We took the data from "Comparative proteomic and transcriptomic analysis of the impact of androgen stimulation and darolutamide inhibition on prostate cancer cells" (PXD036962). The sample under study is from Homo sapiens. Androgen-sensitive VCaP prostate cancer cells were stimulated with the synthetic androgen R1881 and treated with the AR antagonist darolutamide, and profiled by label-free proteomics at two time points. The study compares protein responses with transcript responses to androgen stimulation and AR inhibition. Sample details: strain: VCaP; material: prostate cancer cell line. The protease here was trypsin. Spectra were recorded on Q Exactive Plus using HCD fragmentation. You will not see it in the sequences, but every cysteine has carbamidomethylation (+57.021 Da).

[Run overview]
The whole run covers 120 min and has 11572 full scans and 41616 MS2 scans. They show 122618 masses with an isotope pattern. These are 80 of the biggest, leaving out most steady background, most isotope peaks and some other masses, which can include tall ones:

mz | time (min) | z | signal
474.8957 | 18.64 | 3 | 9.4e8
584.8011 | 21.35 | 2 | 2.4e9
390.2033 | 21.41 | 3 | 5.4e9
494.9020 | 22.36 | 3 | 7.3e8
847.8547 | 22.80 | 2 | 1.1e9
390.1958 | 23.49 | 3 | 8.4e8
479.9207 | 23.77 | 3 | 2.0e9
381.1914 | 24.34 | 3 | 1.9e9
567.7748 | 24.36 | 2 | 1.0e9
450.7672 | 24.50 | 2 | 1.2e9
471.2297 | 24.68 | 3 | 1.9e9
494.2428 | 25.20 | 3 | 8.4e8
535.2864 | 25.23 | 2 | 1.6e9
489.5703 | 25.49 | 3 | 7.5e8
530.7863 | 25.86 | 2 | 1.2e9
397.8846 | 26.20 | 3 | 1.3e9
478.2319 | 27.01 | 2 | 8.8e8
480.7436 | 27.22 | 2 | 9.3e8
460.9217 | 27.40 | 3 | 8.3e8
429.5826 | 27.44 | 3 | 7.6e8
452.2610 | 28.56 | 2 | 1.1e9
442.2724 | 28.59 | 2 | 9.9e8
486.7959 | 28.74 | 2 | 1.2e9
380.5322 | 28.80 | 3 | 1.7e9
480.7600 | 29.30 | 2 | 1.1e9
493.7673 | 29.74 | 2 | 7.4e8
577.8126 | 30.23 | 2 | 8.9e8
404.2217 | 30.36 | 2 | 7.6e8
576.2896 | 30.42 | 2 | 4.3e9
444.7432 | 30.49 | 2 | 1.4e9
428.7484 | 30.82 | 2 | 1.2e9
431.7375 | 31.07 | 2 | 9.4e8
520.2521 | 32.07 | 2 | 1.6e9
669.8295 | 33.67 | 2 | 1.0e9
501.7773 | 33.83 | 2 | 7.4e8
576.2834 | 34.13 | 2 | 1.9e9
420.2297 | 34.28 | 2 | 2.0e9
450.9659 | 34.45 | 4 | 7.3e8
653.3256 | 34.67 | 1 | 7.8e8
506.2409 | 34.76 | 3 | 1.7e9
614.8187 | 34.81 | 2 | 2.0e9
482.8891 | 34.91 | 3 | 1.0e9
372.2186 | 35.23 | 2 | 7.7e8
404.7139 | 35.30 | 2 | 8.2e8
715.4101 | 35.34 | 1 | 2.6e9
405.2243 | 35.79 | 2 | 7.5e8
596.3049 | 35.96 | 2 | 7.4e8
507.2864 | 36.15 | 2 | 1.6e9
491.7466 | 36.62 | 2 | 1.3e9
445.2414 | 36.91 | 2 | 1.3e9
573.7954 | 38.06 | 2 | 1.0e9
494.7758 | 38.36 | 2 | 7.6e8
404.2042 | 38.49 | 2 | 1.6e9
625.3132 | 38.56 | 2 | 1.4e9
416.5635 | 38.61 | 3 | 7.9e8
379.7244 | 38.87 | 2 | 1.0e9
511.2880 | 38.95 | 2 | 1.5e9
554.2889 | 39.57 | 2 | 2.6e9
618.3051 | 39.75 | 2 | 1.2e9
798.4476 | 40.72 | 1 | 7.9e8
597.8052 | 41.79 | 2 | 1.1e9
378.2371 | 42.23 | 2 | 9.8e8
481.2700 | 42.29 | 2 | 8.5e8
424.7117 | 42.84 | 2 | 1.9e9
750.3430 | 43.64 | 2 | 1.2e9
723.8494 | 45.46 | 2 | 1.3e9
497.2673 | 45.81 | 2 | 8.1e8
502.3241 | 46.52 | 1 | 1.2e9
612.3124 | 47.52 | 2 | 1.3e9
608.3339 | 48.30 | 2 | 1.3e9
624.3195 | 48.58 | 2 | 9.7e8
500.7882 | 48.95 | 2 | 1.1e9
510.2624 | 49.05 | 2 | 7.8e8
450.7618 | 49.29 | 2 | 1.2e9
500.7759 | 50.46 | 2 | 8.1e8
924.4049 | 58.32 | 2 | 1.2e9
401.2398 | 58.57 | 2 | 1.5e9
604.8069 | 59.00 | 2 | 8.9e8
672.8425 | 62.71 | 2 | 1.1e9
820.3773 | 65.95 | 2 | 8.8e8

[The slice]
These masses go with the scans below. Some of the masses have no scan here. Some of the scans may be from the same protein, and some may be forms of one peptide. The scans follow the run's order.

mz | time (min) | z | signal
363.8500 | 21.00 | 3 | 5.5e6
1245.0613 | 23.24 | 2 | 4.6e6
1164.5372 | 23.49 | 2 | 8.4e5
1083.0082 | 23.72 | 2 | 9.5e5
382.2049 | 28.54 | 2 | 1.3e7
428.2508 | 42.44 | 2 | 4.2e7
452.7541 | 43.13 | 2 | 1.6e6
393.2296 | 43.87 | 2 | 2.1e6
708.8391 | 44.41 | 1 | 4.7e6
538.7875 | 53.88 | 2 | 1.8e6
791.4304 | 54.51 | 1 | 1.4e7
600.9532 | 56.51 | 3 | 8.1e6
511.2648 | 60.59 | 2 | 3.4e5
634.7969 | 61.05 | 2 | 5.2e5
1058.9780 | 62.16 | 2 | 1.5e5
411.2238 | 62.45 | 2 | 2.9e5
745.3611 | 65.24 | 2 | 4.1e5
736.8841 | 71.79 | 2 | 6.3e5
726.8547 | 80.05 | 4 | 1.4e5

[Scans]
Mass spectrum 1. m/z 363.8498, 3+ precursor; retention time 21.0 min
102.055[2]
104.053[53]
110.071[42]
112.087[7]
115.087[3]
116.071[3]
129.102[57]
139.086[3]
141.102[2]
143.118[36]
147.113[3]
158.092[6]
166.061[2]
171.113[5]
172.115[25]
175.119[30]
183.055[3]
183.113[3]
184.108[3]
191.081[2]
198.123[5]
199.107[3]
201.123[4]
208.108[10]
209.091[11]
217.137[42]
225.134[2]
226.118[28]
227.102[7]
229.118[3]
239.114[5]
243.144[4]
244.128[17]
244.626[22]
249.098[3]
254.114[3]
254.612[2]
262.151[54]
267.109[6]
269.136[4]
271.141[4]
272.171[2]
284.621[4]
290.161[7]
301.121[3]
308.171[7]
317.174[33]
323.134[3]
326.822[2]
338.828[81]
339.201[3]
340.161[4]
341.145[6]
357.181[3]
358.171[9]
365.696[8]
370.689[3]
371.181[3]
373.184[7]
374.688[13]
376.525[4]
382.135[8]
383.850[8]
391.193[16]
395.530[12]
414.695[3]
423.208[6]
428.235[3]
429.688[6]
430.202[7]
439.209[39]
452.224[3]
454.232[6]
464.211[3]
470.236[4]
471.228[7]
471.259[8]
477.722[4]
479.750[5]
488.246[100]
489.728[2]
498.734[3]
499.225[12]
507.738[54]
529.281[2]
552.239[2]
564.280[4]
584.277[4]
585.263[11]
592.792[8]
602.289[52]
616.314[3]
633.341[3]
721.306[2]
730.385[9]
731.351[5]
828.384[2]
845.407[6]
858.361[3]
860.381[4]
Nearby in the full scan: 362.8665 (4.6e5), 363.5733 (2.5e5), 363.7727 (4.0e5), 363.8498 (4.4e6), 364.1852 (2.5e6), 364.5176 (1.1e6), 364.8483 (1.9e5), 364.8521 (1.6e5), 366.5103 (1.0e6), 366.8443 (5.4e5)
Shortlist: {"MLDKNPESR": "99%"}
From: Calcium/calmodulin-dependent protein kinase kinase 2 (CAMKK2, Q96RR4)
Peak assignments: 175.119 y1 | 262.151 y2 | 391.193 y3 | 730.385 y6 | 365.696 y6^2 | 845.407 y7 | 423.208 y7^2 | 479.750 y8^2 | 488.246 b4 | 244.626 b4^2 | 602.289 b5 | 828.384 b7 | 414.695 b7^2 | 158.092 y1-NH3 | 373.184 y3-H2O | 357.181 y6-NH3^2 | 470.236 b4-H2O | 471.228 b4-NH3 | 584.277 b5-H2O | 585.263 b5-NH3 | 217.137 a2 | 358.171 parent-NH3^3 | 323.134 int NPE-H2O | 341.145 int NPE | 102.055 imm E | 104.053 imm M | 112.087 imm R-NH3

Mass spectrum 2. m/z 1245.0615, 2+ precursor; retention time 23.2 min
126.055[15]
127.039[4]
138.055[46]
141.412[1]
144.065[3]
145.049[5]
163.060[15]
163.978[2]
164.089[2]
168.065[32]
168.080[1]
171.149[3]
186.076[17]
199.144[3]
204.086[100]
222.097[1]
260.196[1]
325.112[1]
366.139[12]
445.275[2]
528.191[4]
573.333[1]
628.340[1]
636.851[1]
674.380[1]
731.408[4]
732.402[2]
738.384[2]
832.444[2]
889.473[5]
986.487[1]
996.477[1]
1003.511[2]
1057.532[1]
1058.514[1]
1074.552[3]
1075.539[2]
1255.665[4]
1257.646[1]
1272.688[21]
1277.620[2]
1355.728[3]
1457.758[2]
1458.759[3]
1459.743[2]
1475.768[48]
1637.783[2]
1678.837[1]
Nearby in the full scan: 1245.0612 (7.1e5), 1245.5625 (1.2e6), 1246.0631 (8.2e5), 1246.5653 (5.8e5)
Shortlist: {"VVAN(+1216.42)GTGTQGQLK": "90%"}
From: Beta-glucuronidase (GUSB, P08236)
Peak assignments: 260.196 y2 | 445.275 y4 | 573.333 y5 | 674.380 y6 | 731.408 y7 | 832.444 y8 | 889.473 y9 | 1003.511 y10 | 1074.552 y11 | 199.144 b2 | 986.487 y10-NH3 | 1057.532 y11-NH3 | 996.477 b11-NH3 | 171.149 a2 | 138.055 HexNAc fragment | 144.065 HexNAc fragment | 168.065 HexNAc-2H2O | 186.076 HexNAc-H2O | 204.086 HexNAc | 366.139 HexHexNAc | 528.191 Hex2HexNAc | 636.851 Y0^2 | 738.384 Y1^2 | 1272.688 Y0 | 1475.768 Y1 | 1678.837 Y2

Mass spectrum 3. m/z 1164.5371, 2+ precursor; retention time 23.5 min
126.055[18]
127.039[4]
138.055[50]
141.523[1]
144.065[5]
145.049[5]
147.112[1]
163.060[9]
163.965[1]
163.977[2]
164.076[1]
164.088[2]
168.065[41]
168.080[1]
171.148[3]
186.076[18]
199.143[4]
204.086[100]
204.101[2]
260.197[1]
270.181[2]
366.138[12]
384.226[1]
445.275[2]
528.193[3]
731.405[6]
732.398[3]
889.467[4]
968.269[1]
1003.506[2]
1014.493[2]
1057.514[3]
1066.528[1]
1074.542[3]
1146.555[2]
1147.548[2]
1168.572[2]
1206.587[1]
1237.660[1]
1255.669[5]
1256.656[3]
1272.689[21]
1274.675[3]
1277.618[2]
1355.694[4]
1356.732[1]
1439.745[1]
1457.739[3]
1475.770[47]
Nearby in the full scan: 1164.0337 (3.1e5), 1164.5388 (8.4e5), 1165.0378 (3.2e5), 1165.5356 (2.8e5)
Shortlist: {"VVAN(+1054.37)GTGTQGQLK as its M+1 isotope": "90%"}
From: Beta-glucuronidase (GUSB, P08236)
Peak assignments: 147.112 y1 | 260.197 y2 | 445.275 y4 | 731.405 y7 | 889.467 y9 | 1003.506 y10 | 1074.542 y11 | 199.143 b2 | 270.181 b3 | 384.226 b4 | 1057.514 y11-NH3 | 171.148 a2 | 138.055 HexNAc fragment | 144.065 HexNAc fragment | 168.065 HexNAc-2H2O | 186.076 HexNAc-H2O | 204.086 HexNAc | 366.138 HexHexNAc | 528.193 Hex2HexNAc | 1272.689 Y0 | 1475.770 Y1

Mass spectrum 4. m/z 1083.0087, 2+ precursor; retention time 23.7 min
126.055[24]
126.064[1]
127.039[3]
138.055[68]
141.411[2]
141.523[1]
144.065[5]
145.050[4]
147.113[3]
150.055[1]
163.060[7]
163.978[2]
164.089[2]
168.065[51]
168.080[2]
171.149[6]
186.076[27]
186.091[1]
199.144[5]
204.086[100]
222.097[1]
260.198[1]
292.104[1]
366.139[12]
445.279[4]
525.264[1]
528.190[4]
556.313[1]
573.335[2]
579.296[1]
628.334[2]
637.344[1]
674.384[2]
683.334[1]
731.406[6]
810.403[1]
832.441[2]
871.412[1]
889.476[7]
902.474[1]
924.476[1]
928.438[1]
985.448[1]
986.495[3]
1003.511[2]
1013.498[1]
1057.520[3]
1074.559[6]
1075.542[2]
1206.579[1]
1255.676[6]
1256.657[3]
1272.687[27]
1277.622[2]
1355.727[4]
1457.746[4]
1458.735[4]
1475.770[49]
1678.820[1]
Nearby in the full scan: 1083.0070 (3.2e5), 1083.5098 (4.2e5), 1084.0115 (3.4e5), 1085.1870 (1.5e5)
Shortlist: {"VVAN(+892.32)GTGTQGQLK": "90%"}
From: Beta-glucuronidase (GUSB, P08236)
Peak assignments: 147.113 y1 | 260.198 y2 | 445.279 y4 | 573.335 y5 | 674.384 y6 | 731.406 y7 | 832.441 y8 | 889.476 y9 | 1003.511 y10 | 1074.559 y11 | 199.144 b2 | 1013.498 b11 | 556.313 y5-NH3 | 986.495 y10-NH3 | 1057.520 y11-NH3 | 525.264 b6-NH3 | 683.334 b8-NH3 | 810.403 b9-H2O | 171.149 a2 | 138.055 HexNAc fragment | 144.065 HexNAc fragment | 168.065 HexNAc-2H2O | 186.076 HexNAc-H2O | 204.086 HexNAc | 366.139 HexHexNAc | 528.190 Hex2HexNAc | 1272.687 Y0 | 1475.770 Y1 | 1678.820 Y2

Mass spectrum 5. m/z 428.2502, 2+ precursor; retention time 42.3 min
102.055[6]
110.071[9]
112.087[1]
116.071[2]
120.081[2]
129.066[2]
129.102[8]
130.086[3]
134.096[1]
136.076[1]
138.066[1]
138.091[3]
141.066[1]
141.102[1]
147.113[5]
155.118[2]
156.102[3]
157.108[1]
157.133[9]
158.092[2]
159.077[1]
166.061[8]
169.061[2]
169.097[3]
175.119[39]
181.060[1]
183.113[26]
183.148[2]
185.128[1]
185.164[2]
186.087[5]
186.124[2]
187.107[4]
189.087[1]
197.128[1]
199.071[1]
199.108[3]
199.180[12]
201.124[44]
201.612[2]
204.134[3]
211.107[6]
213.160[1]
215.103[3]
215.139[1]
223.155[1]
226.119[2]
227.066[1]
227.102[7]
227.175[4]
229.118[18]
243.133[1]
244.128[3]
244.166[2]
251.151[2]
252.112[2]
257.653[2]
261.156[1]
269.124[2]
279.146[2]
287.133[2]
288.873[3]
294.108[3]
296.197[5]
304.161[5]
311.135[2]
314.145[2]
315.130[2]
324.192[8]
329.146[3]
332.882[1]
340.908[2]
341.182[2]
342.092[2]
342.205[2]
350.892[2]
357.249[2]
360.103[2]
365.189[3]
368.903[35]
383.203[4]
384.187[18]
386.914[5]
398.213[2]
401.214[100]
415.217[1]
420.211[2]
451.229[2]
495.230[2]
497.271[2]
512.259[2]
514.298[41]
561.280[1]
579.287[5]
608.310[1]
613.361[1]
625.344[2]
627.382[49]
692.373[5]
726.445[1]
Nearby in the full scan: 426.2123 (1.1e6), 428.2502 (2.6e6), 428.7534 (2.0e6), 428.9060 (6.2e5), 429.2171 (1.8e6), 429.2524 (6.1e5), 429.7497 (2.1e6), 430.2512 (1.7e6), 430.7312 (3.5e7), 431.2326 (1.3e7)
Shortlist: {"EVIIPER": "85%", "EVILPER": "15%"}
From: Beta-glucuronidase (GUSB, P08236) (or a close relative)
Peak assignments (first sequence): 175.119 y1 | 304.161 y2 | 401.214 y3 | 514.298 y4 | 257.653 y4^2 | 627.382 y5 | 726.445 y6 | 229.118 b2 | 342.205 b3 | 157.108 y1-H2O | 158.092 y1-NH3 | 287.133 y2-NH3 | 383.203 y3-H2O | 384.187 y3-NH3 | 497.271 y4-NH3 | 211.107 b2-H2O | 324.192 b3-H2O | 102.055 a1 | 201.124 a2 | 185.164 int VI-CO | 199.108 int PE-CO | 199.180 int II-CO | 213.160 int VI | 227.102 int PE | 227.175 int II | 112.087 imm R-NH3

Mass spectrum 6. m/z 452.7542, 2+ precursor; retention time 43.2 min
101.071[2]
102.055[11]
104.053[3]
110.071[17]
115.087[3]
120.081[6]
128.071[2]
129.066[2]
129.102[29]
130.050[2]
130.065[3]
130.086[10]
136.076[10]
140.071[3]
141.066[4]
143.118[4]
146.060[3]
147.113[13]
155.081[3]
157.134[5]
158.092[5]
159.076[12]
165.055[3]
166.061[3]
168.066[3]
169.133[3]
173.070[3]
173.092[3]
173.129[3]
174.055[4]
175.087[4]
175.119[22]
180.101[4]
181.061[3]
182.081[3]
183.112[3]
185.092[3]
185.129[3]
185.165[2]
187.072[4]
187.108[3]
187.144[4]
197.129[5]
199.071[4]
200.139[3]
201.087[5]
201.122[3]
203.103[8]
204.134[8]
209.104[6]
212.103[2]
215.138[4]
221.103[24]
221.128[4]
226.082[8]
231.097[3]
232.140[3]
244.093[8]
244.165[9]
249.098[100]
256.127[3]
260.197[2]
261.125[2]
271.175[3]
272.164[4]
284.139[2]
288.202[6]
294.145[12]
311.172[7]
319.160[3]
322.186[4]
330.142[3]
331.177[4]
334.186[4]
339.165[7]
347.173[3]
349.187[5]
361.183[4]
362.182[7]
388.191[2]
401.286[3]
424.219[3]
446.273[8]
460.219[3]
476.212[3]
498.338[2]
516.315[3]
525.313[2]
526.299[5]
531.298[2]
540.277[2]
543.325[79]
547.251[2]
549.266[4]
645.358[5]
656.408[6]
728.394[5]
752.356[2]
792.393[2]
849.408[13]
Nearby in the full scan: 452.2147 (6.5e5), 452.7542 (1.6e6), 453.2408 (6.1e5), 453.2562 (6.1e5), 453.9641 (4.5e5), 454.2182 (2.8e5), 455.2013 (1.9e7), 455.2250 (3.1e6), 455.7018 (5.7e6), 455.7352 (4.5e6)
Shortlist: {"(-17.03)-QHILWPK": "60%"}
From: Tetratricopeptide repeat protein 17 (TTC17, Q96AE7), if the peptide is right
Peak assignments: 147.113 y1 | 244.165 y2 | 543.325 y4 | 272.164 y4^2 | 656.408 y5 | 249.098 b2 | 362.182 b3 | 331.177 b5^2 | 129.102 y1-H2O | 130.086 y1-NH3 | 526.299 y4-NH3 | 221.103 a2 | 334.186 a3 | 284.139 int WP | 101.071 imm Q | 110.071 imm H

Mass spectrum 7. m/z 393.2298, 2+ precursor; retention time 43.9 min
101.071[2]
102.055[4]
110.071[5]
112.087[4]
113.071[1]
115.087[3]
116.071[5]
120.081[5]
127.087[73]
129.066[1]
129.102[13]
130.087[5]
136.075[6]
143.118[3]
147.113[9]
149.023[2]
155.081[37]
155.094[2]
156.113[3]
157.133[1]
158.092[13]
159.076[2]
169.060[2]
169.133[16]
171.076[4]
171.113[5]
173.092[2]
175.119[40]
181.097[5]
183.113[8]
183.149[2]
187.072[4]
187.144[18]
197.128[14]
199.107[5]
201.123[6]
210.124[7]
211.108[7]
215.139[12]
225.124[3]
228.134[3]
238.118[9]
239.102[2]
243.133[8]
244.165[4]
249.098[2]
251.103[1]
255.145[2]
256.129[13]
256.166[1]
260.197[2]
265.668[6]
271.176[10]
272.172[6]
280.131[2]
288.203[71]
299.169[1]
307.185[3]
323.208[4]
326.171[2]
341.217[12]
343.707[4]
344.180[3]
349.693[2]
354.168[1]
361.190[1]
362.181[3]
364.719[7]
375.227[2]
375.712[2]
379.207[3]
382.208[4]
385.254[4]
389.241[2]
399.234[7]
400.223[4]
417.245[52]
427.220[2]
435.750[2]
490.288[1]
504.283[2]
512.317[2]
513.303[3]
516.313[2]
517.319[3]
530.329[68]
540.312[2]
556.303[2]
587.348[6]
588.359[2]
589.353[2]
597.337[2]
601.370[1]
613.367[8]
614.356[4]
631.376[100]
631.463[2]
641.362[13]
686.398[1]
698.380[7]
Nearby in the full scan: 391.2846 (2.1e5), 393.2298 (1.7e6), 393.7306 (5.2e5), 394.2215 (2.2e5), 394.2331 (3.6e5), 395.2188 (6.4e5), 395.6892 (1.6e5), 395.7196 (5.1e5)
Shortlist: {"GPTLELR": "99%"}
From: DNA polymerase subunit gamma-2 (POLG2, Q9UHN1)
Peak assignments: 175.119 y1 | 288.203 y2 | 417.245 y3 | 530.329 y4 | 265.668 y4^2 | 631.376 y5 | 364.719 y6^2 | 155.081 b2 | 256.129 b3 | 158.092 y1-NH3 | 271.176 y2-NH3 | 399.234 y3-H2O | 400.223 y3-NH3 | 512.317 y4-H2O | 513.303 y4-NH3 | 613.367 y5-H2O | 614.356 y5-NH3 | 307.185 y5-H2O^2 | 238.118 b3-H2O | 127.087 a2 | 228.134 a3 | 171.113 int PT-CO | 181.097 int PT-H2O | 187.144 int TL-CO | 197.128 int TL-H2O | 199.107 int PT | 215.139 int TL | 225.124 int LE-H2O | 243.133 int LE | 326.171 int TLE-H2O | 344.180 int TLE | 102.055 imm E | 112.087 imm R-NH3

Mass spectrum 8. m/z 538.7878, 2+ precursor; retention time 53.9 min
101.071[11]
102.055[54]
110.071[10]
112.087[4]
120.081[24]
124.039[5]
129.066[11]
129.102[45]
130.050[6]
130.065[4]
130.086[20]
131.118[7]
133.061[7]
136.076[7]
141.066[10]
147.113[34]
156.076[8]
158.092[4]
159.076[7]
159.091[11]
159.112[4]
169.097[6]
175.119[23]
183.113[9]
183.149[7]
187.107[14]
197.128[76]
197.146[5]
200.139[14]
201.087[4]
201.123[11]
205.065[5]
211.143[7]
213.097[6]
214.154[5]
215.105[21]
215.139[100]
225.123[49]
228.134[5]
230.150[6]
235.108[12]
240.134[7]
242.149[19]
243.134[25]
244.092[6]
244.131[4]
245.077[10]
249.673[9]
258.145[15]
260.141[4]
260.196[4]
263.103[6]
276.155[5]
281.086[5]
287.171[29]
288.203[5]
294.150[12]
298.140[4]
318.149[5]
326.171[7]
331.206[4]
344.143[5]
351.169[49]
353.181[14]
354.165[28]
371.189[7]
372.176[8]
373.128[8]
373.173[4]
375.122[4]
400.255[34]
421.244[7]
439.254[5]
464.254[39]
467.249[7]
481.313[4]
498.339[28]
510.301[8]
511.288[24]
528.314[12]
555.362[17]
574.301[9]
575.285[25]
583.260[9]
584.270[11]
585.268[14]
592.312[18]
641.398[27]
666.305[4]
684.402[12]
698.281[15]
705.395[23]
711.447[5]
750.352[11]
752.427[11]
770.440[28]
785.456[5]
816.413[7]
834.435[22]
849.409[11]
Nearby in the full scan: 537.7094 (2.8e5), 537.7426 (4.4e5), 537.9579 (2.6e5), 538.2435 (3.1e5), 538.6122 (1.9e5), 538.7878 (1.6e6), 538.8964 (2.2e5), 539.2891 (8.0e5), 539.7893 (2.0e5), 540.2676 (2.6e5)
Shortlist: {"ELELQIGM(+15.99)K": "99%"}
From: RUN and FYVE domain-containing protein 1 (RUFY1, Q96T51)
Peak assignments: 147.113 y1 | 294.150 y2 | 351.169 y3 | 464.254 y4 | 592.312 y5 | 705.395 y6 | 834.435 y7 | 243.134 b2 | 372.176 b3 | 129.102 y1-H2O | 130.086 y1-NH3 | 230.150 y2-CH4SO | 287.171 y3-CH4SO | 400.255 y4-CH4SO | 528.314 y5-CH4SO | 575.285 y5-NH3 | 641.398 y6-CH4SO | 770.440 y7-CH4SO | 225.123 b2-H2O | 354.165 b3-H2O | 467.249 b4-H2O | 102.055 a1 | 215.139 a2 | 318.149 int IGM(+15.99) | 101.071 imm Q

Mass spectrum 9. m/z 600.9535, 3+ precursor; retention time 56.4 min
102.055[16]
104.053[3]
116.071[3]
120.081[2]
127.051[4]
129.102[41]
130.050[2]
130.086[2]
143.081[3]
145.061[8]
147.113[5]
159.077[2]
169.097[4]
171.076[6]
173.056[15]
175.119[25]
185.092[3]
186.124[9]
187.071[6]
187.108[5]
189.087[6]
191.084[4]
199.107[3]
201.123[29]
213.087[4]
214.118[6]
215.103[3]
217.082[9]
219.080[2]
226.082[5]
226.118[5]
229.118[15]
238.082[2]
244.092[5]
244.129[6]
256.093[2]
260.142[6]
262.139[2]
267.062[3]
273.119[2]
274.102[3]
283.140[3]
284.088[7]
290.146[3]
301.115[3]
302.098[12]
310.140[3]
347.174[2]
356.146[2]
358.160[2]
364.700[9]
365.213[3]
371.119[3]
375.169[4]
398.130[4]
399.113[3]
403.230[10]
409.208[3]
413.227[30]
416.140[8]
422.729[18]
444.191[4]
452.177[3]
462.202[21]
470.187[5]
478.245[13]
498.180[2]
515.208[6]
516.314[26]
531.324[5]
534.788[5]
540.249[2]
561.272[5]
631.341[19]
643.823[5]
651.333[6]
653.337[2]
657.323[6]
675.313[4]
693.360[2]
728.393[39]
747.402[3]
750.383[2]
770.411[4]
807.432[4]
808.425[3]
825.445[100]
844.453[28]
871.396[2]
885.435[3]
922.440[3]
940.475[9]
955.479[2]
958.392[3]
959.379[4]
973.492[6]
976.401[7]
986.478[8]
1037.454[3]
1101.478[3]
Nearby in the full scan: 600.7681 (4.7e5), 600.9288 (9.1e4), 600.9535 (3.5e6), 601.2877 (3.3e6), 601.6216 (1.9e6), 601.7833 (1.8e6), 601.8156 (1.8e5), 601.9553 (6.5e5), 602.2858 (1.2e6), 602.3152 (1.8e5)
Shortlist: {"DGENVSMKDPPDLLDR": "99%"}
From: Spermatid perinuclear RNA-binding protein (STRBP, Q96SI9)
Peak assignments: 175.119 y1 | 290.146 y2 | 403.230 y3 | 516.314 y4 | 631.341 y5 | 728.393 y6 | 364.700 y6^2 | 825.445 y7 | 413.227 y7^2 | 940.475 y8 | 534.788 y9^2 | 643.823 y11^2 | 693.360 y12^2 | 750.383 y13^2 | 173.056 b2 | 302.098 b3 | 416.140 b4 | 515.208 b5 | 976.401 b9 | 273.119 y2-NH3 | 807.432 y7-H2O | 808.425 y7-NH3 | 284.088 b3-H2O | 398.130 b4-H2O | 399.113 b4-NH3 | 498.180 b5-NH3 | 958.392 b9-H2O | 959.379 b9-NH3 | 145.061 a2 | 274.102 a3 | 159.077 int GE-CO | 169.097 int VS-H2O | 185.092 int DP-CO | 186.124 int NV-CO | 187.071 int GE | 187.108 int VS | 191.084 int SM-CO | 201.123 int DL-CO | 213.087 int DP | 214.118 int NV | 219.080 int SM | 226.082 int EN-H2O | 229.118 int DL | 244.092 int EN | 244.129 int KD | 260.142 int MK | 301.115 int GEN | 310.140 int DPP | 347.174 int SMK | 375.169 int MKD | 462.202 int SMKD | 651.333 int PPDLLD | 102.055 imm E | 104.053 imm M

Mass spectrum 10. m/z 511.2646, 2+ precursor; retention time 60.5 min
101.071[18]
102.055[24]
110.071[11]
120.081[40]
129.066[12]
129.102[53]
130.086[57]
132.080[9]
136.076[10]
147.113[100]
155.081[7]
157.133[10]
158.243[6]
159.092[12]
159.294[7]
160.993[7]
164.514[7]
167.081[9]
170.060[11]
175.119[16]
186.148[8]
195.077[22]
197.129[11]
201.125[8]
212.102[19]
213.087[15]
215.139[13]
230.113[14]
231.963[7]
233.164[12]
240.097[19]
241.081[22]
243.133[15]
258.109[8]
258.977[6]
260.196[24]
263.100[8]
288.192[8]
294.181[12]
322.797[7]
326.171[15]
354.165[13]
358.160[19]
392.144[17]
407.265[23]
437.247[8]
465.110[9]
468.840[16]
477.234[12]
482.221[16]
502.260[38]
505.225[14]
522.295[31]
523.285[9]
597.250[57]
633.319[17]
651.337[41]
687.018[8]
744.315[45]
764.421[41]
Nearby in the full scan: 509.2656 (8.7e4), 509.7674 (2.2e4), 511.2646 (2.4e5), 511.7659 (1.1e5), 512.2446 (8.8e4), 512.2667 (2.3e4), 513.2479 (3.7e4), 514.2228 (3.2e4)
Shortlist: {"QELEDFIK": "99%"}
From: Rab GTPase-binding effector protein 1 (RABEP1, Q15276)
Peak assignments: 147.113 y1 | 260.196 y2 | 407.265 y3 | 522.295 y4 | 651.337 y5 | 326.171 y5^2 | 764.421 y6 | 258.109 b2 | 129.102 y1-H2O | 130.086 y1-NH3 | 633.319 y5-H2O | 240.097 b2-H2O | 241.081 b2-NH3 | 354.165 b3-NH3 | 482.221 b4-H2O | 597.250 b5-H2O | 744.315 b6-H2O | 101.071 a1 | 230.113 a2 | 502.260 parent-H2O^2 | 215.139 int EL-CO | 243.133 int EL | 358.160 int LED | 392.144 int EDF | 102.055 imm E | 120.081 imm F

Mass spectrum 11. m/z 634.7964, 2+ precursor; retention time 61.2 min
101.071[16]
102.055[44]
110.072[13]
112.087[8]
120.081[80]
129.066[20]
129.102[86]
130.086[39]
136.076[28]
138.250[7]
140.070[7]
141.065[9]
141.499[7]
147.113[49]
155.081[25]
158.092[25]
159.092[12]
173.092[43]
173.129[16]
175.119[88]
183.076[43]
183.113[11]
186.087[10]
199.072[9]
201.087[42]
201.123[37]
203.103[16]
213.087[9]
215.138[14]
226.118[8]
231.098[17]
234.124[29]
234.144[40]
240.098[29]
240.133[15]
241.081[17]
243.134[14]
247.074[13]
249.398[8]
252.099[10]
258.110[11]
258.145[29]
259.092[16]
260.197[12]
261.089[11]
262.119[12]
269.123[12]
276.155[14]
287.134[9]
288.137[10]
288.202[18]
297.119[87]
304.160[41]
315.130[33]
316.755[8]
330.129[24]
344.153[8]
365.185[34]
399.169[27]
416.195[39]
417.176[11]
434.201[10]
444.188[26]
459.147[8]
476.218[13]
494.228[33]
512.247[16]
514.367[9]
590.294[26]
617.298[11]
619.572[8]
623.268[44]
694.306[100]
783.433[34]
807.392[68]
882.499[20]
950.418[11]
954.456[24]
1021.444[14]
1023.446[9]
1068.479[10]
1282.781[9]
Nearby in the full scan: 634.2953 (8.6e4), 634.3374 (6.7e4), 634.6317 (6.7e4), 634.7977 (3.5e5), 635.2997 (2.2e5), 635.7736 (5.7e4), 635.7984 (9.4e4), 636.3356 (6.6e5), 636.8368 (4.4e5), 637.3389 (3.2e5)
Shortlist: {"EANFLAEEMSK": "99%"}
From: Kinesin-like protein KIF13A (KIF13A, Q9H1H9)
Peak assignments: 147.113 y1 | 234.144 y2 | 365.185 y3 | 494.228 y4 | 623.268 y5 | 694.306 y6 | 807.392 y7 | 954.456 y8 | 201.087 b2 | 315.130 b3 | 129.102 y1-H2O | 130.086 y1-NH3 | 476.218 y4-H2O | 183.076 b2-H2O | 297.119 b3-H2O | 444.188 b4-H2O | 102.055 a1 | 173.092 a2 | 287.134 a3 | 158.092 int AN-CO | 186.087 int AN | 231.098 int EE-CO | 234.124 int NF-CO | 241.081 int EE-H2O | 259.092 int EE | 261.089 int EM | 262.119 int NF | 330.129 int AEE | 120.081 imm F

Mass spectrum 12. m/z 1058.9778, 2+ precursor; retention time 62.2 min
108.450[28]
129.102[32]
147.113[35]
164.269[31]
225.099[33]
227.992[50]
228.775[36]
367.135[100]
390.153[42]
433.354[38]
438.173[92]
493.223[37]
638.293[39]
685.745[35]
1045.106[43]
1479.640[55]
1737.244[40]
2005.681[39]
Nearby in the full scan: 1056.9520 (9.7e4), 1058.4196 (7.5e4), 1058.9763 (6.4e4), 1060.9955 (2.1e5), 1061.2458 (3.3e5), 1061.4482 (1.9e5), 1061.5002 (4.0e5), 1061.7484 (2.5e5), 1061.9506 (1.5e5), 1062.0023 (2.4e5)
Shortlist: no peptide assigned

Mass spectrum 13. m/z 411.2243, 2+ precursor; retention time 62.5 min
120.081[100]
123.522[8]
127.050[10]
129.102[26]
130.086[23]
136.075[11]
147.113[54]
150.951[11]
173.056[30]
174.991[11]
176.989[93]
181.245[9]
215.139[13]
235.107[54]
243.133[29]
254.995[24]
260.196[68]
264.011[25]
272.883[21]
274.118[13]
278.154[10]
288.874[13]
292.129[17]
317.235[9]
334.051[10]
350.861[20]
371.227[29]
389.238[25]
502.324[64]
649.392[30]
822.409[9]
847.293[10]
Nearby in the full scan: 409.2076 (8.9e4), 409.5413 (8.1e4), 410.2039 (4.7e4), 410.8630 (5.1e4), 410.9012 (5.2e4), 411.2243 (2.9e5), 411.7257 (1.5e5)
Shortlist: {"DGFLELK": "99%"}
From: T-cell surface protein tactile (CD96, P40200)
Peak assignments: 147.113 y1 | 260.196 y2 | 389.238 y3 | 502.324 y4 | 649.392 y5 | 173.056 b2 | 129.102 y1-H2O | 130.086 y1-NH3 | 371.227 y3-H2O | 292.129 a3 | 215.139 int LE-CO | 243.133 int LE | 120.081 imm F

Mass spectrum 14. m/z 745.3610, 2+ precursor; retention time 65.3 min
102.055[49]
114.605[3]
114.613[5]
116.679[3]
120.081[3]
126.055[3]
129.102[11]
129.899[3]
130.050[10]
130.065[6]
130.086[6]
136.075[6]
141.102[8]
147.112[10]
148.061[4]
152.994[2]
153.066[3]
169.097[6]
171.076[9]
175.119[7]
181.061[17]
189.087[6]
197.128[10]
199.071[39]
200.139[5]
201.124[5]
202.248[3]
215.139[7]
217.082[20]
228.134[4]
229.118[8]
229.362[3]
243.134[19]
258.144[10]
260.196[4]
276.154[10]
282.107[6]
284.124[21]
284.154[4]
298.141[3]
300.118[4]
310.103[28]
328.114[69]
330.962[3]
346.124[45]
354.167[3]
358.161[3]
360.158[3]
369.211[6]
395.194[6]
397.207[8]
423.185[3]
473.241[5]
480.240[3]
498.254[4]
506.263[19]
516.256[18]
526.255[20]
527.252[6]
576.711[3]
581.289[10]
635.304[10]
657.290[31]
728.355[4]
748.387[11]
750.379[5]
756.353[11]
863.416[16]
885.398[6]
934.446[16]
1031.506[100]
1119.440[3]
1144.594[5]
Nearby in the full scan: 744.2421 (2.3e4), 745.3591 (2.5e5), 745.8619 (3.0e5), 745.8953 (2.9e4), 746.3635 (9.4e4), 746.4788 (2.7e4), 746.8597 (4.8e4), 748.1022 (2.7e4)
Shortlist: {"ESELPADLEMVEK": "99%"}
From: E3 ubiquitin-protein ligase UBR2 (UBR2, Q8IWV8)
Peak assignments: 147.112 y1 | 276.154 y2 | 506.263 y4 | 635.304 y5 | 748.387 y6 | 863.416 y7 | 934.446 y8 | 1031.506 y9 | 516.256 y9^2 | 1144.594 y10 | 217.082 b2 | 346.124 b3 | 129.102 y1-H2O | 130.086 y1-NH3 | 258.144 y2-H2O | 199.071 b2-H2O | 328.114 b3-H2O | 102.055 a1 | 189.087 a2 | 141.102 int PA-CO | 169.097 int PA | 201.124 int DL-CO | 215.139 int EL-CO | 229.118 int DL | 243.134 int EL | 284.124 int PAD | 358.161 int DLE | 360.158 int EMV | 397.207 int LPAD | 473.241 int LEMV | 657.290 int PADLEM

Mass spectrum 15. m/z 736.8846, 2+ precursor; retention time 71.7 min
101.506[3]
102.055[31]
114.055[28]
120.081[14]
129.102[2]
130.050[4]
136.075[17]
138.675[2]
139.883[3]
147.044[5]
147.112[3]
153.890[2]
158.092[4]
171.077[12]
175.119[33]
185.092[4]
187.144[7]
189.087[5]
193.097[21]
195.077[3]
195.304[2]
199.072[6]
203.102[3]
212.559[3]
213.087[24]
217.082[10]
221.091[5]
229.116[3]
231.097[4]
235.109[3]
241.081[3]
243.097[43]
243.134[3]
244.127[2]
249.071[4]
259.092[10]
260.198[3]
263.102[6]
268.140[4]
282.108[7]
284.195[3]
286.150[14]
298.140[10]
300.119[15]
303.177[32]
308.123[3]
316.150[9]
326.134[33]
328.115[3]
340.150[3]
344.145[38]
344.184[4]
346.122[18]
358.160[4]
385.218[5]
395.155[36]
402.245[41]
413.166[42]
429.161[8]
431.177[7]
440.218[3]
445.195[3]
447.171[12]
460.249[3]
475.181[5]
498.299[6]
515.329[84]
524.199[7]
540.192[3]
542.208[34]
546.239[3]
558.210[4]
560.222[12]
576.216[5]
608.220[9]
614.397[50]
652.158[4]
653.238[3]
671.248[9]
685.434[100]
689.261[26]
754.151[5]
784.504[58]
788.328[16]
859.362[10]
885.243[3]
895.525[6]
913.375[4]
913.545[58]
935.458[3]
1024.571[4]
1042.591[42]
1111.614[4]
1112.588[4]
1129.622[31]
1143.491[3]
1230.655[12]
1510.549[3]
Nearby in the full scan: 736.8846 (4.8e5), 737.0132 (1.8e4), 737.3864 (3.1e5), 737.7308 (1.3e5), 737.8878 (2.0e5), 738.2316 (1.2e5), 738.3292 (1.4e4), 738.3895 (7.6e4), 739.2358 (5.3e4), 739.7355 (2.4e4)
Shortlist: {"(+42.01)-AETSEEVAVLVQR": "99%"}
From: Protein prenyltransferase alpha subunit repeat-containing protein 1 (PTAR1, Q7Z6K3)
Peak assignments: 175.119 y1 | 303.177 y2 | 402.245 y3 | 515.329 y4 | 614.397 y5 | 685.434 y6 | 784.504 y7 | 913.545 y8 | 1042.591 y9 | 1129.622 y10 | 114.055 b1 | 243.097 b2 | 344.145 b3 | 431.177 b4 | 560.222 b5 | 689.261 b6 | 788.328 b7 | 859.362 b8 | 158.092 y1-NH3 | 286.150 y2-NH3 | 385.218 y3-NH3 | 498.299 y4-NH3 | 1024.571 y9-H2O | 1111.614 y10-H2O | 1112.588 y10-NH3 | 326.134 b3-H2O | 413.166 b4-H2O | 542.208 b5-H2O | 671.248 b6-H2O | 316.150 a3 | 171.077 int TS-H2O | 189.087 int TS | 199.072 int SE-H2O | 203.102 int ET-CO | 213.087 int ET-H2O | 217.082 int SE | 229.116 int EV | 231.097 int ET | 241.081 int EE-H2O | 259.092 int EE | 284.195 int AVL | 328.115 int SEE-H2O | 340.150 int EEV-H2O | 346.122 int SEE | 358.160 int EEV | 445.195 int SEEV | 447.171 int ETSE | 102.055 imm E

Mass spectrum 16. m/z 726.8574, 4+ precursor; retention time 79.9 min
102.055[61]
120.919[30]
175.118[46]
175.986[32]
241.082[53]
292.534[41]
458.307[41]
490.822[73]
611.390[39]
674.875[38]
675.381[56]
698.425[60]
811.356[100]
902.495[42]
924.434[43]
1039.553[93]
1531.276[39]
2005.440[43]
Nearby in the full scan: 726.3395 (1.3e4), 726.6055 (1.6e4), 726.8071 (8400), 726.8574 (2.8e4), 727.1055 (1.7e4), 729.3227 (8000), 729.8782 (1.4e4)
Shortlist: {"HELNTSEIEEEEDPLVHLSEDVIAR as its M+1 isotope": "90%"}
From: E3 ubiquitin-protein ligase UBR2 (UBR2, Q8IWV8)
Peak assignments: 175.118 y1 | 458.307 y4 | 902.495 y8 | 1039.553 y9 | 674.875 y12^2 | 811.356 b7 | 924.434 b8 | 102.055 imm E | 675.381 y12^2+i

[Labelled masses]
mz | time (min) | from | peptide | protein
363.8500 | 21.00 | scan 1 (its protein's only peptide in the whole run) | MLDKNPESR | CAMKK2 (rests on one peptide)
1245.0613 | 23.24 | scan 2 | VVAN(+1216.42)GTGTQGQLK | GUSB
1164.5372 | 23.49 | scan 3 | VVAN(+1054.37)GTGTQGQLK as its M+1 isotope | GUSB
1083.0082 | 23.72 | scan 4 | VVAN(+892.32)GTGTQGQLK | GUSB
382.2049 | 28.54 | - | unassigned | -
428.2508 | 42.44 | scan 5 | EVIIPER | GUSB (or a close relative)
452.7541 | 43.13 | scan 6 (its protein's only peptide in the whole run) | (-17.03)-QHILWPK (uncertain) | TTC17, if the peptide is right (rests on one peptide)
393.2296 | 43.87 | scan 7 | GPTLELR | POLG2
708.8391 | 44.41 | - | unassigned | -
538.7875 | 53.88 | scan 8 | ELELQIGM(+15.99)K | RUFY1
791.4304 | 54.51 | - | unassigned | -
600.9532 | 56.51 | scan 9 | DGENVSMKDPPDLLDR | STRBP
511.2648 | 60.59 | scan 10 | QELEDFIK | RABEP1
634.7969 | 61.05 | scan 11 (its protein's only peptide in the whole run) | EANFLAEEMSK | KIF13A (rests on one peptide)
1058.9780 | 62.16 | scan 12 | unassigned | -
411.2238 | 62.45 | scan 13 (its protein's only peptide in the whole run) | DGFLELK | CD96 (rests on one peptide)
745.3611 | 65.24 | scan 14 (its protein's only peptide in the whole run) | ESELPADLEMVEK | UBR2 (rests on one peptide)
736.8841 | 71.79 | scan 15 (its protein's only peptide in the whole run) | (+42.01)-AETSEEVAVLVQR | PTAR1 (rests on one peptide)
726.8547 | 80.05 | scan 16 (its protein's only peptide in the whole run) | HELNTSEIEEEEDPLVHLSEDVIAR as its M+1 isotope | UBR2 (rests on one peptide)

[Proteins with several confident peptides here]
- Scans 2, 3, 4 and 5: 2 peptides of Beta-glucuronidase (GUSB, P08236). These scans cover residues 104-110 and 269-281 of its 651 residues. 1 of the peptides could also come from a close relative.
- Scans 14 and 16: 2 peptides of E3 ubiquitin-protein ligase UBR2 (UBR2, Q8IWV8). These scans cover residues 166-190 and 211-223 of its 1755 residues.